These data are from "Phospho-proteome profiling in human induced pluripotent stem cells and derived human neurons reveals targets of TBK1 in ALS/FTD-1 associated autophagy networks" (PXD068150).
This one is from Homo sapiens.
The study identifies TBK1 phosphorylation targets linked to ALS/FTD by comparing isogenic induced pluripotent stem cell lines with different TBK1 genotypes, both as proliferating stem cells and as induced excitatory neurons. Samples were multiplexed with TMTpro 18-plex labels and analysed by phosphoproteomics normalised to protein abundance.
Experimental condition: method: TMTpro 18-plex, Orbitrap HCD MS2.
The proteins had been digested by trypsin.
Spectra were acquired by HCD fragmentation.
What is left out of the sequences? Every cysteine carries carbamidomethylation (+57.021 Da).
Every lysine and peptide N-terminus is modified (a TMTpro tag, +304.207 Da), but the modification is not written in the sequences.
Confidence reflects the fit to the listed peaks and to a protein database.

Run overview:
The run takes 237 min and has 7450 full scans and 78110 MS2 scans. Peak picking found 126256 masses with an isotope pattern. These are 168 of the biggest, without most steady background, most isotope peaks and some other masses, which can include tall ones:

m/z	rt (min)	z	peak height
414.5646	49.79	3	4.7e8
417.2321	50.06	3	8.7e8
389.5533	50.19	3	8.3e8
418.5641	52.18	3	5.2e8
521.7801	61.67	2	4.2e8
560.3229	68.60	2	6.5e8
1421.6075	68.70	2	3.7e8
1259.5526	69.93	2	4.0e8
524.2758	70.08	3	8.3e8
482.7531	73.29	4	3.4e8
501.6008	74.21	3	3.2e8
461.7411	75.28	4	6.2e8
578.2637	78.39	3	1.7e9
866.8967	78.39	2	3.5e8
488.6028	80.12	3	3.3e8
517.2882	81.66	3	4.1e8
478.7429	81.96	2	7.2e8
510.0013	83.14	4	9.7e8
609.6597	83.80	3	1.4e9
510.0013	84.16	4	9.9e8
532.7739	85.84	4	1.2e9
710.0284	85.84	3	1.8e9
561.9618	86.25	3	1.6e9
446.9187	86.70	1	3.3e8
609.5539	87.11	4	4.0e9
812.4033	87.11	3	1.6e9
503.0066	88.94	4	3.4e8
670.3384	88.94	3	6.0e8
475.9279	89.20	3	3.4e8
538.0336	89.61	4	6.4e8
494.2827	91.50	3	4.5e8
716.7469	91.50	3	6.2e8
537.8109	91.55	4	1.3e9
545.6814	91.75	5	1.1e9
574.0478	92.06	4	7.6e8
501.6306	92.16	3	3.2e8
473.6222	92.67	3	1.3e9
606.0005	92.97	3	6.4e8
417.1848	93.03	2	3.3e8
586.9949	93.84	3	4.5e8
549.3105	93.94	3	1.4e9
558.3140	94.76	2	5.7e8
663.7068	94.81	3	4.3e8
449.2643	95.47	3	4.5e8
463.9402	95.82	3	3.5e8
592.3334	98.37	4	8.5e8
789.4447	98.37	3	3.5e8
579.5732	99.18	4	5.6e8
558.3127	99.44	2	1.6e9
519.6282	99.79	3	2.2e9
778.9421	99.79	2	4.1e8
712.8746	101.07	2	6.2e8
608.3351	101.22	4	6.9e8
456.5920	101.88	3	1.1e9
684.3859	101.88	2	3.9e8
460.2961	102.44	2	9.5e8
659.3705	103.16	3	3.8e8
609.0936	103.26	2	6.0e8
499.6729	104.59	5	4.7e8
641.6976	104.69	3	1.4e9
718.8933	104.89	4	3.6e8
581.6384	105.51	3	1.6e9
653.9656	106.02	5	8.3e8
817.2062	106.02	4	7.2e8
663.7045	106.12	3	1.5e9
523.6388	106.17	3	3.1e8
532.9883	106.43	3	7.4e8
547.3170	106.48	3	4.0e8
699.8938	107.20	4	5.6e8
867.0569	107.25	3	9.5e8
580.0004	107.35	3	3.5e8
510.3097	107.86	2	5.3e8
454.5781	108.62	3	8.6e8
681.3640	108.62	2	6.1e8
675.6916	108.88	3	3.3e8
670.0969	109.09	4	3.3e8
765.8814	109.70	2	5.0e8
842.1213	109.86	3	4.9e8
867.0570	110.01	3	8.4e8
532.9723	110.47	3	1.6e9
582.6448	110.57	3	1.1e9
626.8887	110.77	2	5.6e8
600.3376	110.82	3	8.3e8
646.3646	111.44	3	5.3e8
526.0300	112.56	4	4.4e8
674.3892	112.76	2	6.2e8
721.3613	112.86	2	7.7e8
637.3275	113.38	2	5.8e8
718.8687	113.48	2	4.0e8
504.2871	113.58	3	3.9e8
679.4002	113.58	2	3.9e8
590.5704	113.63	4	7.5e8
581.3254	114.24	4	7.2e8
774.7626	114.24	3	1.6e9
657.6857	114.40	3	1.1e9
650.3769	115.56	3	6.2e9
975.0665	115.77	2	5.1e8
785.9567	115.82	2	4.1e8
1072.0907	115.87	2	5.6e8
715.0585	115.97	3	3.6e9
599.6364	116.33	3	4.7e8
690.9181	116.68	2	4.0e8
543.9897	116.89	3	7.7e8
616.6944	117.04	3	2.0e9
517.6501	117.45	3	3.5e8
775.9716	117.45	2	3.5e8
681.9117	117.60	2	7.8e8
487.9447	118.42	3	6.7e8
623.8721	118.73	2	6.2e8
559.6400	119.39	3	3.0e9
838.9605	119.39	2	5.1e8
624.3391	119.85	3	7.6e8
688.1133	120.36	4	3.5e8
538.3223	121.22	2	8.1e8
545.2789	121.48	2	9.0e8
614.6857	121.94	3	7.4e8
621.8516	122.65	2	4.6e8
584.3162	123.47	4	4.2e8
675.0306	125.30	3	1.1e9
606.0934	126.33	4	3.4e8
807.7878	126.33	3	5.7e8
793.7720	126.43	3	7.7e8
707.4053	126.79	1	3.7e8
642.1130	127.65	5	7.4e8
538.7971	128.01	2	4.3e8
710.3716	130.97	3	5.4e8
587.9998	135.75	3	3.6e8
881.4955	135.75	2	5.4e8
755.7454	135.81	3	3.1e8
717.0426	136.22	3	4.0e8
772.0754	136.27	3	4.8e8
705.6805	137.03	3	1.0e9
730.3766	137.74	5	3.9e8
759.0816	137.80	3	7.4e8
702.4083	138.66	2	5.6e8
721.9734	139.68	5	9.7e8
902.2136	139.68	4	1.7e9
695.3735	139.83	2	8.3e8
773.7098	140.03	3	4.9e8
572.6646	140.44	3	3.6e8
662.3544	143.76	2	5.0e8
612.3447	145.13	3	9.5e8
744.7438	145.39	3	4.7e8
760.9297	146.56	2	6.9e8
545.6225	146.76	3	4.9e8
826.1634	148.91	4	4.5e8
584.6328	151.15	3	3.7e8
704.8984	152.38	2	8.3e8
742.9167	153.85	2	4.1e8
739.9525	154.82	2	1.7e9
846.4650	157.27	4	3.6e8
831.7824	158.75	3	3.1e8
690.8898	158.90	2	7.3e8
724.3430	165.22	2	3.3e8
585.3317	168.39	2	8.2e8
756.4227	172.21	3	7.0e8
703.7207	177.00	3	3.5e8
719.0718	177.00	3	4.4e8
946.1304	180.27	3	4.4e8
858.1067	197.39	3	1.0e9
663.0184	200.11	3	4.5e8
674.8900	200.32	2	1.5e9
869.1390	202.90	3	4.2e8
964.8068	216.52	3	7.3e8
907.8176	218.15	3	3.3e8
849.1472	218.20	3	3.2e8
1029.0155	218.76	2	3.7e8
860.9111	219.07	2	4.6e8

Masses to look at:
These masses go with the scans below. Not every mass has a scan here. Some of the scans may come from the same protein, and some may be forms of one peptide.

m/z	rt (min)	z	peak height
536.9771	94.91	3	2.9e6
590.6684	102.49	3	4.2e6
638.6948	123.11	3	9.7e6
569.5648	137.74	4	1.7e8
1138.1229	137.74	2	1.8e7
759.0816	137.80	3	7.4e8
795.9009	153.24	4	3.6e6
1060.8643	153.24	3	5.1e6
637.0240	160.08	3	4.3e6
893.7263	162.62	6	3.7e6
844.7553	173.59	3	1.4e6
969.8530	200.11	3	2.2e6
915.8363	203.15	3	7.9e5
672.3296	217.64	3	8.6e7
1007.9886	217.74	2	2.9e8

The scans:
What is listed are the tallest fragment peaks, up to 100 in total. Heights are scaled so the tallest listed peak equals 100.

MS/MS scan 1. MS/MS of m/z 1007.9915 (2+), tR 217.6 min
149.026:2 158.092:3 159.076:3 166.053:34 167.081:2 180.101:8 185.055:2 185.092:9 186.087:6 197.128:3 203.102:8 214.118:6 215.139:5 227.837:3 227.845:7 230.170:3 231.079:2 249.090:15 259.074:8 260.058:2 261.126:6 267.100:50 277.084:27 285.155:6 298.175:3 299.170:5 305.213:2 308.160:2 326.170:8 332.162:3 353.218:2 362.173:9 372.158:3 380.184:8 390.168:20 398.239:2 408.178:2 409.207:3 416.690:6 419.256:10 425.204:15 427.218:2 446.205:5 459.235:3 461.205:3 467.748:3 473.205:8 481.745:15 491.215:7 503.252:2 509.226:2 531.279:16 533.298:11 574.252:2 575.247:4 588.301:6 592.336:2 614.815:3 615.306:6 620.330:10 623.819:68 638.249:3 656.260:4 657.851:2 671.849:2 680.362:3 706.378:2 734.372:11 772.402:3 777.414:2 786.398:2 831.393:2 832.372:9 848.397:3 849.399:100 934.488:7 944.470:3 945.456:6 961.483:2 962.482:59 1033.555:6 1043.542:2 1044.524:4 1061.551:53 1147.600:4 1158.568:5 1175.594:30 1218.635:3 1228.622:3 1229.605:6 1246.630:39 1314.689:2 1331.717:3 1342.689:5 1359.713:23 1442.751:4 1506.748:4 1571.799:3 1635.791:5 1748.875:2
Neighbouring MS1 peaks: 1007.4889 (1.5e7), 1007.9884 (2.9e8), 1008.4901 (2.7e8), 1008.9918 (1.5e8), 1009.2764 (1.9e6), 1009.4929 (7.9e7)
Assignment: NNSNDIVNAIM[Oxidation]ELTM[Oxidation], probability 99%
Peak annotations: 158.092 (NA-CO internal) | 166.053 (y1) | 186.087 (NA internal) | 197.128 (LT-H2O internal) | 203.102 (y2-CH4SO) | 214.118 (VN internal) | 215.139 (LT internal) | 249.090 (y2-H2O) | 259.074 (M[Oxidation]E-H2O internal) | 261.126 (IM[Oxidation] internal) | 267.100 (y2) | 277.084 (M[Oxidation]E internal) | 285.155 (VNA internal) | 299.170 (NAI internal) | 305.213 (cleaved tag) | 332.162 (AIM[Oxidation] internal) | 362.173 (y3-H2O) | 372.158 (IM[Oxidation]E-H2O internal) | 380.184 (y3) | 390.168 (IM[Oxidation]E internal) | 398.239 (IVNA internal) | 419.256 (b1) | 446.205 (NAIM[Oxidation] internal) | 461.205 (AIM[Oxidation]E internal) | 491.215 (y4-H2O) | 503.252 (IM[Oxidation]EL internal) | 509.226 (y4) | 533.298 (b2) | 592.336 (a3) | 620.330 (b3) | 638.249 (y5-H2O) | 656.260 (y5) | 706.378 (a4) | 734.372 (b4) | 831.393 (b5-H2O) | 832.372 (b5-NH3) | 849.399 (b5) | 934.488 (a6) | 944.470 (b6-H2O) | 945.456 (b6-NH3) | 962.482 (b6) | 1033.555 (a7) | 1043.542 (b7-H2O) | 1044.524 (b7-NH3) | 1061.551 (b7) | 1147.600 (a8) | 1158.568 (b8-NH3) | 1175.594 (b8) | 1218.635 (a9) | 1228.622 (b9-H2O) | 1229.605 (b9-NH3) | 1246.630 (b9) | 1331.717 (a10) | 1342.689 (b10-NH3) | 1359.713 (b10) | 1442.751 (b11-CH4SO) | 1506.748 (b11) | 1571.799 (b12-CH4SO) | 1635.791 (b12) | 1748.875 (b13)

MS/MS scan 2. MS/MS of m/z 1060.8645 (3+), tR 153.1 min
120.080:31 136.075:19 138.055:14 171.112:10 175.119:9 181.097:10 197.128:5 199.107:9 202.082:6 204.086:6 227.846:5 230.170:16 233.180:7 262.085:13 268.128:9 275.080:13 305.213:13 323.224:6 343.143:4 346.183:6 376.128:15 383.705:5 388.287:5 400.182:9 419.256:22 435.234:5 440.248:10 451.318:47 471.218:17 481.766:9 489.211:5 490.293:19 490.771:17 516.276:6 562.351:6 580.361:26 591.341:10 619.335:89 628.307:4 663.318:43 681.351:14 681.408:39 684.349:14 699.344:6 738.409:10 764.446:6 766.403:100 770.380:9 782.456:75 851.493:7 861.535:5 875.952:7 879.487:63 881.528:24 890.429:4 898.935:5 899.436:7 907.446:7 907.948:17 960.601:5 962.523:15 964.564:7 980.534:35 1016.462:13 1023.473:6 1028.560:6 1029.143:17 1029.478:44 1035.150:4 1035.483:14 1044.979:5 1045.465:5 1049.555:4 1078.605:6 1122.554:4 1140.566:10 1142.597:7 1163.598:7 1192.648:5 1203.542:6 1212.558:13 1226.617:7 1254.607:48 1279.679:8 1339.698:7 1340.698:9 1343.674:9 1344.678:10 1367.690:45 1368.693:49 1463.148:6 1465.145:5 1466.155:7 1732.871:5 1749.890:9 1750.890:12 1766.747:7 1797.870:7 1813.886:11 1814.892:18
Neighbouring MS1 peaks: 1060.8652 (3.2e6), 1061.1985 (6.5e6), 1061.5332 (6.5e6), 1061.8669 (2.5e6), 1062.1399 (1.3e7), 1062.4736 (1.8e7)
Assignment: NAEFLTCNIPTSNASNNM[Oxidation]VTTEK, probability 99%
Peak annotations: 120.080 (imm F) | 171.112 (PT-CO internal) | 181.097 (PT-H2O internal) | 199.107 (PT internal) | 202.082 (SN internal) | 262.085 (TC internal) | 275.080 (CN internal) | 305.213 (cleaved tag) | 376.128 (TCN internal) | 400.182 (PTSN internal) | 419.256 (b1) | 451.318 (y1) | 471.218 (PTSNA internal) | 489.211 (LTCN internal) | 490.293 (b2) | 562.351 (y2-H2O) | 580.361 (y2) | 591.341 (a3) | 619.335 (b3) | 681.408 (y3) | 699.344 (y10-NH3++) | 738.409 (a4) | 764.446 (y4-H2O) | 766.403 (b4) | 782.456 (y4) | 851.493 (a5) | 879.487 (b5) | 881.528 (y5) | 898.935 (y14-NH3++) | 899.436 (y14-NH3++ isotope) | 907.446 (y14++) | 962.523 (b6-H2O) | 964.564 (y6-CH4SO) | 980.534 (b6) | 1028.560 (y6) | 1078.605 (y7-CH4SO) | 1122.554 (b7-H2O) | 1140.566 (b7) | 1142.597 (y7) | 1192.648 (y8-CH4SO) | 1226.617 (a8) | 1254.607 (b8) | 1279.679 (y9-CH4SO) | 1339.698 (a9) | 1340.698 (a9 isotope) | 1343.674 (y9) | 1344.678 (y9 isotope) | 1367.690 (b9) | 1368.693 (b9 isotope) | 1749.890 (y14-CH4SO) | 1750.890 (y14-CH4SO isotope) | 1813.886 (y14) | 1814.892 (y14 isotope)

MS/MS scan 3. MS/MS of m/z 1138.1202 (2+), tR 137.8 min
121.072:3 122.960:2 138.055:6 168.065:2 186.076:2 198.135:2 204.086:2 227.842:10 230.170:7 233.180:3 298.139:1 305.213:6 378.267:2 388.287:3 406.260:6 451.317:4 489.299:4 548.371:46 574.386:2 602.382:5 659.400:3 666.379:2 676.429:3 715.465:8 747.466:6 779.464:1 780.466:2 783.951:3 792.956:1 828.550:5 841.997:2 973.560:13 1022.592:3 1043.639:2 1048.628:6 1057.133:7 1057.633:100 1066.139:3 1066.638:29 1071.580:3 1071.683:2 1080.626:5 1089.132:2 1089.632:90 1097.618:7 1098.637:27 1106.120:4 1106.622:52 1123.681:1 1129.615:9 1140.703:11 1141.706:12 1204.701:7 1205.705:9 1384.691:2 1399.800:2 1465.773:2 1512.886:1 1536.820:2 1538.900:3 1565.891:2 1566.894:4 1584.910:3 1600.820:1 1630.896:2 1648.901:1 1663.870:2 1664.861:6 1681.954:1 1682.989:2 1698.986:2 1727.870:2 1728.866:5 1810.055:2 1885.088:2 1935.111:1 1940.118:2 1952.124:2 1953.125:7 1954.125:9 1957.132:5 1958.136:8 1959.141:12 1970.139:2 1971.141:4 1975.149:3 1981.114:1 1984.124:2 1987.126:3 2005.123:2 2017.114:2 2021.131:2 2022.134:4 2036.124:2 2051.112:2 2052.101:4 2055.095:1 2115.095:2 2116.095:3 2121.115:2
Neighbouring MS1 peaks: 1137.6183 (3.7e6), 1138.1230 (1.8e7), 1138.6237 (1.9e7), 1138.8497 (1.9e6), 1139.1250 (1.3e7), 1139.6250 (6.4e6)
Assignment: TM[Oxidation]LLLSRS[Phospho]PEAQPK, probability 85%; alternatively TM[Oxidation]LLLS[Phospho]RSPEAQPK, probability 15%
These differ only in where the modification sits.
Peak annotations, taking the likeliest candidate: 305.213 (cleaved tag) | 378.267 (a1) | 406.260 (b1) | 451.317 (y1) | 489.299 (b2-CH4SO) | 548.371 (y2) | 602.382 (b3-CH4SO) | 659.400 (y3-NH3) | 666.379 (b3) | 676.429 (y3) | 715.465 (b4-CH4SO) | 747.466 (y4) | 779.464 (b4) | 828.550 (b5-CH4SO) | 973.560 (y6) | 1071.683 (b7-CH4SO) | 1089.132 (precursor-H3PO4++) | 1106.120 (precursor-CH4SO++) | 1129.615 (precursor-NH3++) | 1204.701 (b8-H3PO4) | 1205.705 (b8-H3PO4 isotope) | 1663.870 (b12-CH4SO) | 1727.870 (b12)

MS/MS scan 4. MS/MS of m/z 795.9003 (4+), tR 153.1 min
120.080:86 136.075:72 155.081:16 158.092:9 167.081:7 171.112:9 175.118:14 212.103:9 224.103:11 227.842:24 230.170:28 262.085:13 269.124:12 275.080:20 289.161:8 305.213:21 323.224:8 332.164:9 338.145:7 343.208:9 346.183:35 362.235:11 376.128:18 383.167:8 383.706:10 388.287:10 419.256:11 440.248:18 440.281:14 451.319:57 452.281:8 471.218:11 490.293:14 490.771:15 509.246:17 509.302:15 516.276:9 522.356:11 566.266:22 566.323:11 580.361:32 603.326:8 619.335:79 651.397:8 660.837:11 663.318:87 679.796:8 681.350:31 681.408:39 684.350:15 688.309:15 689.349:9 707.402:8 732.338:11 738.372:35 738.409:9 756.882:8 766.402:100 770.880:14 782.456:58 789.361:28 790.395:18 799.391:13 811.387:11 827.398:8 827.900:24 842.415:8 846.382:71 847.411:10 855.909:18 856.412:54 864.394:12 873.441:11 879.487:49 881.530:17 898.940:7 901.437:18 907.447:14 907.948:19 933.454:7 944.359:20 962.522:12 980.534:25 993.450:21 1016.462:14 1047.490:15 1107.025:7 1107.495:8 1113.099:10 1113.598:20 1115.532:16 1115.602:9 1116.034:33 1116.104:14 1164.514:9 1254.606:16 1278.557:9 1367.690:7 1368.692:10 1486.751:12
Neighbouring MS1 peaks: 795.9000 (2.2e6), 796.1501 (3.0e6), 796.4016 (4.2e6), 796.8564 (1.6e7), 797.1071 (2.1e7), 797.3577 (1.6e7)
Same neutral mass as scan 2, at another charge and at about the same time. Recurring here: scan 2's b8, b9, y1, y2, y3, y4, y5 and y14++.
Assignment: NAEFLTCNIPTSNASNNM[Oxidation]VTTEK, probability 99%
Peak annotations: 120.080 (imm F) | 305.213 (cleaved tag) | 376.128 (TCN internal) | 419.256 (b1) | 451.319 (y1) | 471.218 (PTSNA internal) | 490.293 (b2) | 580.361 (y2) | 619.335 (b3) | 681.408 (y3) | 738.409 (a4) | 766.402 (b4) | 782.456 (y4) | 799.391 (y12-H2O++) | 879.487 (b5) | 881.530 (y5) | 898.940 (y14-NH3++) | 907.447 (y14++) | 907.948 (y14++ isotope) | 962.522 (b6-H2O) | 980.534 (b6) | 1254.606 (b8) | 1367.690 (b9) | 1368.692 (b9 isotope)

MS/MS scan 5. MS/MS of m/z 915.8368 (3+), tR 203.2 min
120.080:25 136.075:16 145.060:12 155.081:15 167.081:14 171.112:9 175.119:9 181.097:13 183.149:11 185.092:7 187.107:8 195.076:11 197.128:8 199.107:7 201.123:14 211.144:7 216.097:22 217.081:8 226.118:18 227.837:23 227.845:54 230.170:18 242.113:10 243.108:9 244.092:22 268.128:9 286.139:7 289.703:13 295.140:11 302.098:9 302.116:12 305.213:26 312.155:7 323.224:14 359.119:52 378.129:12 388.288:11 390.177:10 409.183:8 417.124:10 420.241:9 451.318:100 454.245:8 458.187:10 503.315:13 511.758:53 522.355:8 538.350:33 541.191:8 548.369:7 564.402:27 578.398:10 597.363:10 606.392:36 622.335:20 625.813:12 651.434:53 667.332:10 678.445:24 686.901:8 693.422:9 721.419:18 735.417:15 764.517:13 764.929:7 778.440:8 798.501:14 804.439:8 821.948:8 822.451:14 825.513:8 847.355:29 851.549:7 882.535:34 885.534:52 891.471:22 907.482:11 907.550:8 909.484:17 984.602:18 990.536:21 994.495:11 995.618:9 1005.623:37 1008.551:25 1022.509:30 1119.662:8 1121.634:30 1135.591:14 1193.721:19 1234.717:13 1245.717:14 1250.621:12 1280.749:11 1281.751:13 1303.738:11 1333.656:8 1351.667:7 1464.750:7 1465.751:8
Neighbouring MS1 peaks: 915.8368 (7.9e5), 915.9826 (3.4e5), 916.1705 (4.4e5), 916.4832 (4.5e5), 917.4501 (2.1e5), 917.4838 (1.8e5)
Assignment: DTTISSVLIS[Phospho]PQNPGSLSLK, probability 99%
Peak annotations: 242.113 (PGS internal) | 305.213 (cleaved tag) | 420.241 (b1) | 451.318 (y1) | 503.315 (y7++) | 564.402 (y2) | 622.335 (b3) | 651.434 (y3) | 735.417 (b4) | 764.517 (y4) | 804.439 (b5-H2O) | 822.451 (b5) | 851.549 (y5) | 891.471 (b6-H2O) | 909.484 (b6) | 990.536 (b7-H2O) | 1005.623 (y7) | 1008.551 (b7) | 1119.662 (y8) | 1121.634 (b8) | 1234.717 (b9) | 1303.738 (b10-H3PO4)

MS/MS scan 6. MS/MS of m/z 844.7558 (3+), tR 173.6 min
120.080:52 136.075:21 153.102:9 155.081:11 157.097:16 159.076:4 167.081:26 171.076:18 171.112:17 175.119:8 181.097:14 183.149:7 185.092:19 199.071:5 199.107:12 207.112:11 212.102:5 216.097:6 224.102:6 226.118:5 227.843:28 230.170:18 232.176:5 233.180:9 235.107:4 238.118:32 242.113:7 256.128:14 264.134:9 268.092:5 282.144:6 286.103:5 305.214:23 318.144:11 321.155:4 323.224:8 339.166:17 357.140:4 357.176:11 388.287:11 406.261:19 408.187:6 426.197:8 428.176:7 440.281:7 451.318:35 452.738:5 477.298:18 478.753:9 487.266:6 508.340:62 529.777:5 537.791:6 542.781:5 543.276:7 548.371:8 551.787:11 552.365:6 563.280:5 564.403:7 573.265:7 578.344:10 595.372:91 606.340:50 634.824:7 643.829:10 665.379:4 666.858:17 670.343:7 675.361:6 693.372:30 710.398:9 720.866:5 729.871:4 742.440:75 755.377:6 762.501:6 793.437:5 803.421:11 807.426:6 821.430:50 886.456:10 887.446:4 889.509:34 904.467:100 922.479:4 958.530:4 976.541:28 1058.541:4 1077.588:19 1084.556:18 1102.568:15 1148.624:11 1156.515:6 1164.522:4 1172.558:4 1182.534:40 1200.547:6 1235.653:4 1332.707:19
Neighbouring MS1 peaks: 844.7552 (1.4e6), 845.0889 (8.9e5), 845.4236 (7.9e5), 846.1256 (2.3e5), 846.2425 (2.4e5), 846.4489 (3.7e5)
Assignment: TAESQT[Phospho]PTPSATSFFSGK, probability 95%
Peak annotations: 120.080 (imm F) | 157.097 (PS-CO internal) | 159.076 (SA internal) | 167.081 (PS-H2O internal) | 171.112 (PT-CO internal) | 181.097 (PT-H2O internal) | 185.092 (PS internal) | 199.107 (PT internal) | 207.112 (SF-CO internal) | 216.097 (SQ internal) | 235.107 (SF internal) | 238.118 (PSA-H2O internal) | 256.128 (PSA internal) | 305.214 (cleaved tag) | 357.176 (TPSA internal) | 406.261 (b1) | 451.318 (y1) | 477.298 (b2) | 508.340 (y2) | 578.344 (a3) | 595.372 (y3) | 606.340 (b3) | 665.379 (a4) | 666.858 (y10++) | 675.361 (b4-H2O) | 693.372 (b4) | 742.440 (y4) | 793.437 (a5) | 803.421 (b5-H2O) | 807.426 (y13-H3PO4++) | 821.430 (b5) | 889.509 (y5) | 904.467 (b6-H3PO4) | 958.530 (y6-H2O) | 976.541 (y6) | 1077.588 (y7) | 1102.568 (b8-H3PO4) | 1148.624 (y8) | 1182.534 (b8-H2O) | 1200.547 (b8) | 1235.653 (y9) | 1332.707 (y10)

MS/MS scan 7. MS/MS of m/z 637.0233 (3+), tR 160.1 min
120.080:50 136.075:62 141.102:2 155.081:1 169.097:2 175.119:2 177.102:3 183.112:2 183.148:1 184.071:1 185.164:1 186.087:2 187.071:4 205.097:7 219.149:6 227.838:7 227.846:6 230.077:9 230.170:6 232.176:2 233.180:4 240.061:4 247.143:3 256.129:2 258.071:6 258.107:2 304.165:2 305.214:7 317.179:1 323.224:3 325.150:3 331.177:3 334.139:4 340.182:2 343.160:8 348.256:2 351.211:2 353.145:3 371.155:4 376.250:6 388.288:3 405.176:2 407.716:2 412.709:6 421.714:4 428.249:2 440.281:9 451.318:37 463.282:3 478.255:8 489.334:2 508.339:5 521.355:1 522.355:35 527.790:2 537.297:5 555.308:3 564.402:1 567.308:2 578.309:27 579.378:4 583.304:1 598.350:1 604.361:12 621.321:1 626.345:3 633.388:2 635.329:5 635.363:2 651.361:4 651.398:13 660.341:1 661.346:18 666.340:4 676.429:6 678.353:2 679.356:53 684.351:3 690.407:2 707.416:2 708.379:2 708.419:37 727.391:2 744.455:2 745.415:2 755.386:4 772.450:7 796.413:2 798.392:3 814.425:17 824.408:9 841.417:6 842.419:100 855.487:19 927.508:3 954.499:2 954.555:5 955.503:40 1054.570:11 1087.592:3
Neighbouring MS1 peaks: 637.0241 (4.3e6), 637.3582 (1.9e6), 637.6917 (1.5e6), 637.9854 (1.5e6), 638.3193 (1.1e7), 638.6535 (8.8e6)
Assignment: ASDTYIVFGEAK, probability 99%
Peak annotations: 120.080 (imm F) | 136.075 (imm Y) | 177.102 (FG-CO internal) | 187.071 (GE internal) | 205.097 (FG internal) | 219.149 (VF-CO internal) | 247.143 (VF internal) | 258.107 (GEA internal) | 304.165 (VFG internal) | 305.214 (cleaved tag) | 334.139 (FGE internal) | 348.256 (a1) | 376.250 (b1) | 405.176 (FGEA internal) | 428.249 (y5++) | 451.318 (y1) | 463.282 (b2) | 522.355 (y2) | 578.309 (b3) | 633.388 (y3-H2O) | 651.361 (a4) | 651.398 (y3) | 661.346 (b4-H2O) | 679.356 (b4) | 690.407 (y4-H2O) | 708.419 (y4) | 814.425 (a5) | 824.408 (b5-H2O) | 842.419 (b5) | 855.487 (y5) | 927.508 (a6) | 954.555 (y6) | 955.503 (b6) | 1054.570 (b7)

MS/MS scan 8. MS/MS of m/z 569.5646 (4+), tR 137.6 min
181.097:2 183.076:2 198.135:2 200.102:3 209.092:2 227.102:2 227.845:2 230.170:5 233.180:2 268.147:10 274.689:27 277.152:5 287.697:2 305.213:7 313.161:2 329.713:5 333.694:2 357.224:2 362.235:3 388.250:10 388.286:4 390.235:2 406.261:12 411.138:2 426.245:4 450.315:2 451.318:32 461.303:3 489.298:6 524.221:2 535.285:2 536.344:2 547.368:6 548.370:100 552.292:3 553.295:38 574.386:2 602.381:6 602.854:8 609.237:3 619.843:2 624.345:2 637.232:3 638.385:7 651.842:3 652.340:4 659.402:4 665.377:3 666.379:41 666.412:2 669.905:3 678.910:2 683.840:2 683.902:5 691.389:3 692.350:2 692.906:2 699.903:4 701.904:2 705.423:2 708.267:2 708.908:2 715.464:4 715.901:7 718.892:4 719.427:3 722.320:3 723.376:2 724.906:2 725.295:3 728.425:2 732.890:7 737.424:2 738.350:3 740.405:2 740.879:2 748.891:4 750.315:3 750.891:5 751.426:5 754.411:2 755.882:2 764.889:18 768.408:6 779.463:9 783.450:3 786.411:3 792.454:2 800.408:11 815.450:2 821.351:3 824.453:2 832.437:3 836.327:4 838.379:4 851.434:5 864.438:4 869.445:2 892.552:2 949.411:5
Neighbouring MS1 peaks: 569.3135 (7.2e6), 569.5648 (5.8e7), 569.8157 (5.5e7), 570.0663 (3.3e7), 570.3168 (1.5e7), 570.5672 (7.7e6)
Same neutral mass as scan 3, in a different charge state and at about the same time. Recurring here: that scan's b1, b3, b4, y1 and y2.
Assignment: TM[Oxidation]LLLSRS[Phospho]PEAQPK, probability 75%; alternatively TM[Oxidation]LLLS[Phospho]RSPEAQPK, probability 25%
These differ only in where the modification sits.
Peak annotations, taking the likeliest candidate: 200.102 (AQ internal) | 209.092 (PE-H2O internal) | 227.102 (PE internal) | 274.689 (y2++) | 305.213 (cleaved tag) | 357.224 (LSR internal) | 406.261 (b1) | 411.138 (SRS[Phospho] internal) | 451.318 (y1) | 489.298 (b2-CH4SO) | 524.221 (LSRS[Phospho] internal) | 535.285 (b2-H2O) | 548.370 (y2) | 553.295 (b2) | 602.381 (b3-CH4SO) | 602.854 (b8-H3PO4++) | 638.385 (a3) | 651.842 (b8++) | 652.340 (b8++ isotope) | 659.402 (y3-NH3) | 666.379 (b3) | 683.840 (y9-NH3++) | 692.350 (y9++) | 699.903 (y10-H3PO4++) | 715.464 (b4-CH4SO) | 715.901 (b10-H3PO4++) | 748.891 (y10++) | 751.426 (b11-H3PO4++) | 755.882 (b10-H2O++) | 764.889 (b10++) | 779.463 (b4) | 800.408 (b11++) | 815.450 (b12-H3PO4++) | 864.438 (b12++) | 892.552 (b5)

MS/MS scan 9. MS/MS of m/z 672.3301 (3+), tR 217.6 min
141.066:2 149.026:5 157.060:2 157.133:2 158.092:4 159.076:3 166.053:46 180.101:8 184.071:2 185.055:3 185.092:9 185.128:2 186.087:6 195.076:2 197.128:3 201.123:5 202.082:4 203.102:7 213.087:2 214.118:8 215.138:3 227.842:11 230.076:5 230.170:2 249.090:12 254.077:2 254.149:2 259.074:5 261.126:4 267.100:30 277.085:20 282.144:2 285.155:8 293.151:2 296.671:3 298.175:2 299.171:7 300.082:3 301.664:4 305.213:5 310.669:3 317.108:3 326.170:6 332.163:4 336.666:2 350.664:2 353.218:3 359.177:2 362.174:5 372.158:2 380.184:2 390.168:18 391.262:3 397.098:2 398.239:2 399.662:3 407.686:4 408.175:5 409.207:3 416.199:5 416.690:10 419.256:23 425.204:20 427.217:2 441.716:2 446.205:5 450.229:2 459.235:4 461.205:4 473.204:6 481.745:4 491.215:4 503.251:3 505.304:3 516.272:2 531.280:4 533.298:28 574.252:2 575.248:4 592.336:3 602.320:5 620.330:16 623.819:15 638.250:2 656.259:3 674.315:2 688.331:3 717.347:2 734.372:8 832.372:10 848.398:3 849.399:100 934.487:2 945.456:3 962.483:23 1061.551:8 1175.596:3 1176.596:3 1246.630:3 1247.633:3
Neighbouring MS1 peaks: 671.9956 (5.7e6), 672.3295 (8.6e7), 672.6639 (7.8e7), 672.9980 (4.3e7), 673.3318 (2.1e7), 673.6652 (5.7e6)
Same neutral mass as scan 1, at another charge and at about the same time. Shared peaks include scan 1's b6, b7, b8, b9, y1, y2, y3 and y5.
Assignment: NNSNDIVNAIM[Oxidation]ELTM[Oxidation], probability 99%
Peak annotations: 157.133 (AI-CO internal) | 158.092 (NA-CO internal) | 166.053 (y1) | 184.071 (NS-H2O internal) | 185.128 (AI internal) | 186.087 (NA internal) | 197.128 (LT-H2O internal) | 202.082 (NS internal) | 203.102 (y2-CH4SO) | 214.118 (VN internal) | 215.138 (LT internal) | 230.076 (ND internal) | 249.090 (y2-H2O) | 259.074 (M[Oxidation]E-H2O internal) | 261.126 (IM[Oxidation] internal) | 267.100 (y2) | 277.085 (M[Oxidation]E internal) | 285.155 (VNA internal) | 299.171 (NAI internal) | 305.213 (cleaved tag) | 317.108 (SND internal) | 332.163 (AIM[Oxidation] internal) | 362.174 (y3-H2O) | 372.158 (IM[Oxidation]E-H2O internal) | 380.184 (y3) | 390.168 (IM[Oxidation]E internal) | 391.262 (a1) | 398.239 (IVNA internal) | 419.256 (b1) | 446.205 (NAIM[Oxidation] internal) | 461.205 (AIM[Oxidation]E internal) | 491.215 (y4-H2O) | 503.251 (IM[Oxidation]EL internal) | 505.304 (a2) | 516.272 (b2-NH3) | 533.298 (b2) | 592.336 (a3) | 602.320 (b3-H2O) | 620.330 (b3) | 638.250 (y5-H2O) | 656.259 (y5) | 717.347 (b4-NH3) | 734.372 (b4) | 832.372 (b5-NH3) | 849.399 (b5) | 934.487 (a6) | 945.456 (b6-NH3) | 962.483 (b6) | 1061.551 (b7) | 1175.596 (b8) | 1176.596 (b8 isotope) | 1246.630 (b9) | 1247.633 (b9 isotope)

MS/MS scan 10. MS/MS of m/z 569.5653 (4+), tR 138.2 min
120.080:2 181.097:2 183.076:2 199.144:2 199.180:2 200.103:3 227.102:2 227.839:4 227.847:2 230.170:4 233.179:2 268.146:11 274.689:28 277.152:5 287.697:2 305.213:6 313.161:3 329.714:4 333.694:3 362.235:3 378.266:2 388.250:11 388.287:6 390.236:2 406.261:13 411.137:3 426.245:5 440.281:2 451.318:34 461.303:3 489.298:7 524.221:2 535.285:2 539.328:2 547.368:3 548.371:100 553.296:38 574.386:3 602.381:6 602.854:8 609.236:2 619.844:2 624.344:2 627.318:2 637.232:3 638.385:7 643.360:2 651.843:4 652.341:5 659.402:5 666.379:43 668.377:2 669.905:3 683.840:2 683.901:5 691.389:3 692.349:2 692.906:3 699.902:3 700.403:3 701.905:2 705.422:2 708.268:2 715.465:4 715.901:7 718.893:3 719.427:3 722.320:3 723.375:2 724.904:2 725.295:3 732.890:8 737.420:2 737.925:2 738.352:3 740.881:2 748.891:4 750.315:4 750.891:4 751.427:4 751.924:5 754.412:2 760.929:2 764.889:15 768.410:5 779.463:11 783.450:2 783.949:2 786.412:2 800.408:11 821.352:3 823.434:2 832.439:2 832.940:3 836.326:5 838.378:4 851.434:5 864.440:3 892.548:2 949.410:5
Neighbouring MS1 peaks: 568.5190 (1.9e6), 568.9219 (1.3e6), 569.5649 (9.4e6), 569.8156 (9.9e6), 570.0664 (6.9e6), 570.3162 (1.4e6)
Same neutral mass as scan 3, in a different charge state and at about the same time. Shared peaks include scan 3's b1, b3, b4, y1 and y2.
Assignment: TM[Oxidation]LLLSRS[Phospho]PEAQPK, probability 80%; alternatively TM[Oxidation]LLLS[Phospho]RSPEAQPK, probability 20%
These differ only in where the modification sits.
Peak annotations, taking the likeliest candidate: 200.103 (AQ internal) | 227.102 (PE internal) | 274.689 (y2++) | 305.213 (cleaved tag) | 378.266 (a1) | 406.261 (b1) | 411.137 (SRS[Phospho] internal) | 451.318 (y1) | 489.298 (b2-CH4SO) | 524.221 (LSRS[Phospho] internal) | 535.285 (b2-H2O) | 548.371 (y2) | 553.296 (b2) | 602.381 (b3-CH4SO) | 602.854 (b8-H3PO4++) | 638.385 (a3) | 643.360 (y9-H3PO4++) | 651.843 (b8++) | 652.341 (b8++ isotope) | 659.402 (y3-NH3) | 666.379 (b3) | 683.840 (y9-NH3++) | 692.349 (y9++) | 699.902 (y10-H3PO4++) | 700.403 (y10-H3PO4++ isotope) | 715.465 (b4-CH4SO) | 715.901 (b10-H3PO4++) | 748.891 (y10++) | 764.889 (b10++) | 779.463 (b4) | 800.408 (b11++) | 864.440 (b12++) | 892.548 (b5)

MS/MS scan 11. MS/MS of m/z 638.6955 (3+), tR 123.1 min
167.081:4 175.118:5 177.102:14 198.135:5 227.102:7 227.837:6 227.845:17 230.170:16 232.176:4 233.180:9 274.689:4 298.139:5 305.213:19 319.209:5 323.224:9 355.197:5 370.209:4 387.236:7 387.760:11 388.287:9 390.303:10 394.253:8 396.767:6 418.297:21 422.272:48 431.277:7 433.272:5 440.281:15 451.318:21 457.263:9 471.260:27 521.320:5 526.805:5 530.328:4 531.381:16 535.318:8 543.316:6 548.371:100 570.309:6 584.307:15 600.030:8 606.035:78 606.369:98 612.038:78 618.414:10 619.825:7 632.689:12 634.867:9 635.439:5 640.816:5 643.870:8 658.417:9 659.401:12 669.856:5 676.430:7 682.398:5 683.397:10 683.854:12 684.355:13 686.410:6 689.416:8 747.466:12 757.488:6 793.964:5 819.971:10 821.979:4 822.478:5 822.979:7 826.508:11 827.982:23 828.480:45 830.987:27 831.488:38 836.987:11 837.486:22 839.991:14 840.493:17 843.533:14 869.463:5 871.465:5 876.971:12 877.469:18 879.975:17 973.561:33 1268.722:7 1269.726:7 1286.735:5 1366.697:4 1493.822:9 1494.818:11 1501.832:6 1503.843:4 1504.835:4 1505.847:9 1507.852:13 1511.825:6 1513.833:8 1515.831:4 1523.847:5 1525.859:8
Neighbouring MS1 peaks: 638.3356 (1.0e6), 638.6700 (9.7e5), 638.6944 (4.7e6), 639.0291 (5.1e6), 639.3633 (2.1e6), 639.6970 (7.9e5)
Relative to scan 3, this peptide measures about 361.16 Da lighter. The peaks in common include that scan's y1, y2, y3, y4 and y6. Moved by the same mass: that scan's b4 to 418.297 (b1 here), b12 to 1366.697 (b9 here).
Assignment: LLSRS[Phospho]PEAQPK, probability 99%
Peak annotations: 274.689 (y2++) | 298.139 (PEA internal) | 305.213 (cleaved tag) | 387.760 (b4++) | 390.303 (a1) | 418.297 (b1) | 422.272 (b5-H3PO4++) | 451.318 (y1) | 471.260 (b5++) | 531.381 (b2) | 535.318 (b7-H3PO4++) | 548.371 (y2) | 584.307 (b7++) | 606.035 (precursor-H3PO4+++) | 606.369 (precursor-H3PO4+++ isotope) | 618.414 (b3) | 619.825 (b8++) | 632.689 (precursor-H2O+++) | 634.867 (b9-H3PO4++) | 658.417 (y3-H2O) | 659.401 (y3-NH3) | 676.430 (y3) | 683.397 (b10-H3PO4++) | 683.854 (b9++) | 684.355 (b9++ isotope) | 747.466 (y4) | 757.488 (b4-NH3) | 843.533 (b5-H3PO4) | 973.561 (y6) | 1268.722 (b9-H3PO4) | 1269.726 (b9-H3PO4 isotope) | 1366.697 (b9)

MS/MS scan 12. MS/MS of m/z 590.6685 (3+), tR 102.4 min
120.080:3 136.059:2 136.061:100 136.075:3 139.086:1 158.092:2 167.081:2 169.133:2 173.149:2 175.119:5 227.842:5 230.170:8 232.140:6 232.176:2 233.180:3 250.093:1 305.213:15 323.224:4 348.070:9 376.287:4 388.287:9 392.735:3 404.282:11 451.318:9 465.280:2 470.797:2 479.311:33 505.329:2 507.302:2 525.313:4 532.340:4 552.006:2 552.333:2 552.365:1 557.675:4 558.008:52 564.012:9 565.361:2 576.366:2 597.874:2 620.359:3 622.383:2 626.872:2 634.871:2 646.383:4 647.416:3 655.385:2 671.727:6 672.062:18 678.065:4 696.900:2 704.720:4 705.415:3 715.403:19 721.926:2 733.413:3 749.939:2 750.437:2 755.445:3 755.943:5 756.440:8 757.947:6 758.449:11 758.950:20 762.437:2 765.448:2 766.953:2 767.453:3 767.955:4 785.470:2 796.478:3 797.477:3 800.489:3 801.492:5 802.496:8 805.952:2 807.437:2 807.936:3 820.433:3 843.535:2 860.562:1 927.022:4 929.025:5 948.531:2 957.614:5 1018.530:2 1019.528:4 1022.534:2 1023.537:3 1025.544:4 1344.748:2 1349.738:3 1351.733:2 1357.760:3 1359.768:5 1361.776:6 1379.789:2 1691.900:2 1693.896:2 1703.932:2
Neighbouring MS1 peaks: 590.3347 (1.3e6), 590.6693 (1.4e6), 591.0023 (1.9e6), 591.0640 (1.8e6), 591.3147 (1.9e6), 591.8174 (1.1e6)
Assignment: VQNS[Phospho]PPVGRK, probability 99%
Peak annotations: 305.213 (cleaved tag) | 376.287 (a1) | 404.282 (b1) | 451.318 (y1) | 470.797 (y6-NH3++) | 479.311 (y6++) | 507.302 (PPVGR internal) | 532.340 (b2) | 558.008 (precursor-H3PO4+++) | 634.871 (y9-H3PO4++) | 646.383 (b3) | 647.416 (y3-NH3) | 715.403 (b4-H3PO4) | 843.535 (y5-NH3) | 860.562 (y5) | 957.614 (y6)

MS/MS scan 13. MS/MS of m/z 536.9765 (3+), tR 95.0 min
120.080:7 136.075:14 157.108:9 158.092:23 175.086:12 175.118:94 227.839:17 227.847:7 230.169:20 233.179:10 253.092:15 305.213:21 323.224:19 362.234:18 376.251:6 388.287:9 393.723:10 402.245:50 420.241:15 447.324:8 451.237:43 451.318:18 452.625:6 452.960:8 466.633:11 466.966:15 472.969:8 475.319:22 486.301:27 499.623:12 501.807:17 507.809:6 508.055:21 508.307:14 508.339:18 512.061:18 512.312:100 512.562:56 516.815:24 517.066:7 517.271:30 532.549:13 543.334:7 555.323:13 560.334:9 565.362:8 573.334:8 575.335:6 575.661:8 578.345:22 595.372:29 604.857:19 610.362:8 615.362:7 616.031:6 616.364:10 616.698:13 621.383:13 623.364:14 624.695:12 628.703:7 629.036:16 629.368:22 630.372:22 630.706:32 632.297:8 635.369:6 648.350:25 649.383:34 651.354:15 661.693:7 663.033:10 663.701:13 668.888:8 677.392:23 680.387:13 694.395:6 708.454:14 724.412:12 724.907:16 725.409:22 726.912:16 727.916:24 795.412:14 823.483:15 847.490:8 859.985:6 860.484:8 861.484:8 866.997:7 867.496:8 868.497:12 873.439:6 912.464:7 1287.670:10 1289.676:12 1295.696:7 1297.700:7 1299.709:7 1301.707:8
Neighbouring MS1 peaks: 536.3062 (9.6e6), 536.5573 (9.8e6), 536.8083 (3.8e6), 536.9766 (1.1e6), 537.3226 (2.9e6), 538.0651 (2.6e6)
Assignment: ATTAHDLSGK, probability 90%
Peak annotations: 305.213 (cleaved tag) | 376.251 (b1) | 393.723 (b5++) | 451.237 (b6++) | 451.318 (y1) | 508.339 (y2) | 560.334 (b3-H2O) | 578.345 (b3) | 595.372 (y3) | 621.383 (a4) | 649.383 (b4) | 708.454 (y4) | 823.483 (y5)

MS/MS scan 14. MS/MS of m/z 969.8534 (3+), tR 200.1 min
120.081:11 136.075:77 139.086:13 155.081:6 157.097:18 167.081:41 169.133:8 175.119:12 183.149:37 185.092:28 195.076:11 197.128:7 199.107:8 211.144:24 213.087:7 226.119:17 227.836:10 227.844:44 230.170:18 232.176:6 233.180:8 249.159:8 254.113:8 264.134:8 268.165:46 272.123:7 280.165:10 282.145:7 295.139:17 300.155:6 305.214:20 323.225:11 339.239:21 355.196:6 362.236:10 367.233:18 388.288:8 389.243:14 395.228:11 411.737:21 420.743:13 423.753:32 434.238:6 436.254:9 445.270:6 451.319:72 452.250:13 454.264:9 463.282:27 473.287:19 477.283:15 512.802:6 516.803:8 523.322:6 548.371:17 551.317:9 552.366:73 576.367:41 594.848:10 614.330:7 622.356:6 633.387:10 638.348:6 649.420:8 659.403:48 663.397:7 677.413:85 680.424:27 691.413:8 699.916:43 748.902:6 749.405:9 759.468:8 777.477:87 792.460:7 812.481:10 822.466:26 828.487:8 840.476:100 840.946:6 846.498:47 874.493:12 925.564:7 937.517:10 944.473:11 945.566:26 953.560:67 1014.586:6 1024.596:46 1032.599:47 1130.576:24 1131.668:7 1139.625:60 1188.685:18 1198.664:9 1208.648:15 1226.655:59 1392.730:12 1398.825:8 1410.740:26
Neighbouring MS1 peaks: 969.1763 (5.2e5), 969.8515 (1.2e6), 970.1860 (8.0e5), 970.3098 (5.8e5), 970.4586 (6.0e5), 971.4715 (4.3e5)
Assignment: GTLTYLADSPSPLGVSVS[Phospho]PQTK at M+1, probability 99%
Peak annotations: 136.075 (imm Y) | 157.097 (GV internal) | 167.081 (SP-H2O internal) | 183.149 (PL-CO internal) | 185.092 (SP internal) | 211.144 (PL internal) | 226.119 (PQ internal) | 254.113 (SPS-H2O internal) | 264.134 (PSP-H2O internal) | 268.165 (PLG internal) | 272.123 (SPS internal) | 282.145 (PSP internal) | 300.155 (LAD internal) | 305.214 (cleaved tag) | 355.196 (SPLG internal) | 362.236 (b1) | 367.233 (PLGV internal) | 389.243 (y4++) | 395.228 (PSPL internal) | 423.753 (y5-H3PO4++) | 445.270 (b2-H2O) | 451.319 (y1) | 452.250 (PSPLG internal) | 454.264 (PLGVS internal) | 463.282 (b2) | 473.287 (y6-H3PO4++) | 516.803 (y7-H3PO4++) | 548.371 (a3) | 551.317 (PSPLGV internal) | 552.366 (y2) | 576.367 (b3) | 594.848 (y9-H3PO4++) | 649.420 (a4) | 659.403 (b4-H2O) | 663.397 (y3-NH3) | 677.413 (b4) | 680.424 (y3) | 699.916 (y11-H3PO4++) | 748.902 (y11++) | 749.405 (y11++ isotope) | 759.468 (y4-H2O) | 777.477 (y4) | 812.481 (a5) | 822.466 (b5-H2O) | 840.476 (b5) | 840.946 (y13++) | 846.498 (y5-H3PO4) | 925.564 (a6) | 944.473 (y5) | 945.566 (y6-H3PO4) | 953.560 (b6) | 1024.596 (b7) | 1032.599 (y7-H3PO4) | 1130.576 (y7) | 1131.668 (y8-H3PO4) | 1139.625 (b8) | 1188.685 (y9-H3PO4) | 1198.664 (a9) | 1208.648 (b9-H2O) | 1226.655 (b9) | 1392.730 (b11-H2O) | 1398.825 (y11-H3PO4) | 1410.740 (b11)

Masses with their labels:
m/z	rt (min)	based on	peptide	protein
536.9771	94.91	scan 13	ATTAHDLSGK	ADAR
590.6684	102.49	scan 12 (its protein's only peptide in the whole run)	VQNS[Phospho]PPVGRK	TACC2 (rests on one peptide)
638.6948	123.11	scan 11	LLSRS[Phospho]PEAQPK	ADAR
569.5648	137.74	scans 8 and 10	TM[Oxidation]LLLSRS[Phospho]PEAQPK (site uncertain)	ADAR
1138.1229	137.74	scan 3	TM[Oxidation]LLLSRS[Phospho]PEAQPK (site uncertain)	ADAR
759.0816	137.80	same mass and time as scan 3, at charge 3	TM[Oxidation]LLLSRS[Phospho]PEAQPK (site uncertain)	ADAR
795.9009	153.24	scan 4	NAEFLTCNIPTSNASNNM[Oxidation]VTTEK	ADAR
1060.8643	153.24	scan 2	NAEFLTCNIPTSNASNNM[Oxidation]VTTEK	ADAR
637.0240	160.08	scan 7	ASDTYIVFGEAK	NACA
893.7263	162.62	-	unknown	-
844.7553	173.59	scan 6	TAESQT[Phospho]PTPSATSFFSGK	ADAR
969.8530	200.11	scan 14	GTLTYLADSPSPLGVSVS[Phospho]PQTK at M+1	NACA
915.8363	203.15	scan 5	DTTISSVLIS[Phospho]PQNPGSLSLK	NACA
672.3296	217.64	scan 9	NNSNDIVNAIM[Oxidation]ELTM[Oxidation]	NACA
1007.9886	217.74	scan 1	NNSNDIVNAIM[Oxidation]ELTM[Oxidation]	NACA

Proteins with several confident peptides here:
- Scans 1, 5, 7, 9 and 14: 4 peptides of Nascent polypeptide-associated complex subunit alpha, muscle-specific form (NACA, E9PAV3). These scans cover residues 248-267, 785-806, 1979-1990 and 2064-2078 of its 2078 residues.
- Scans 2, 3, 4, 6, 8, 10, 11 and 13: 5 peptides of Double-stranded RNA-specific adenosine deaminase (ADAR, P55265). These scans cover residues 155-164, 386-408, 596-613 and 818-831 of its 1226 residues.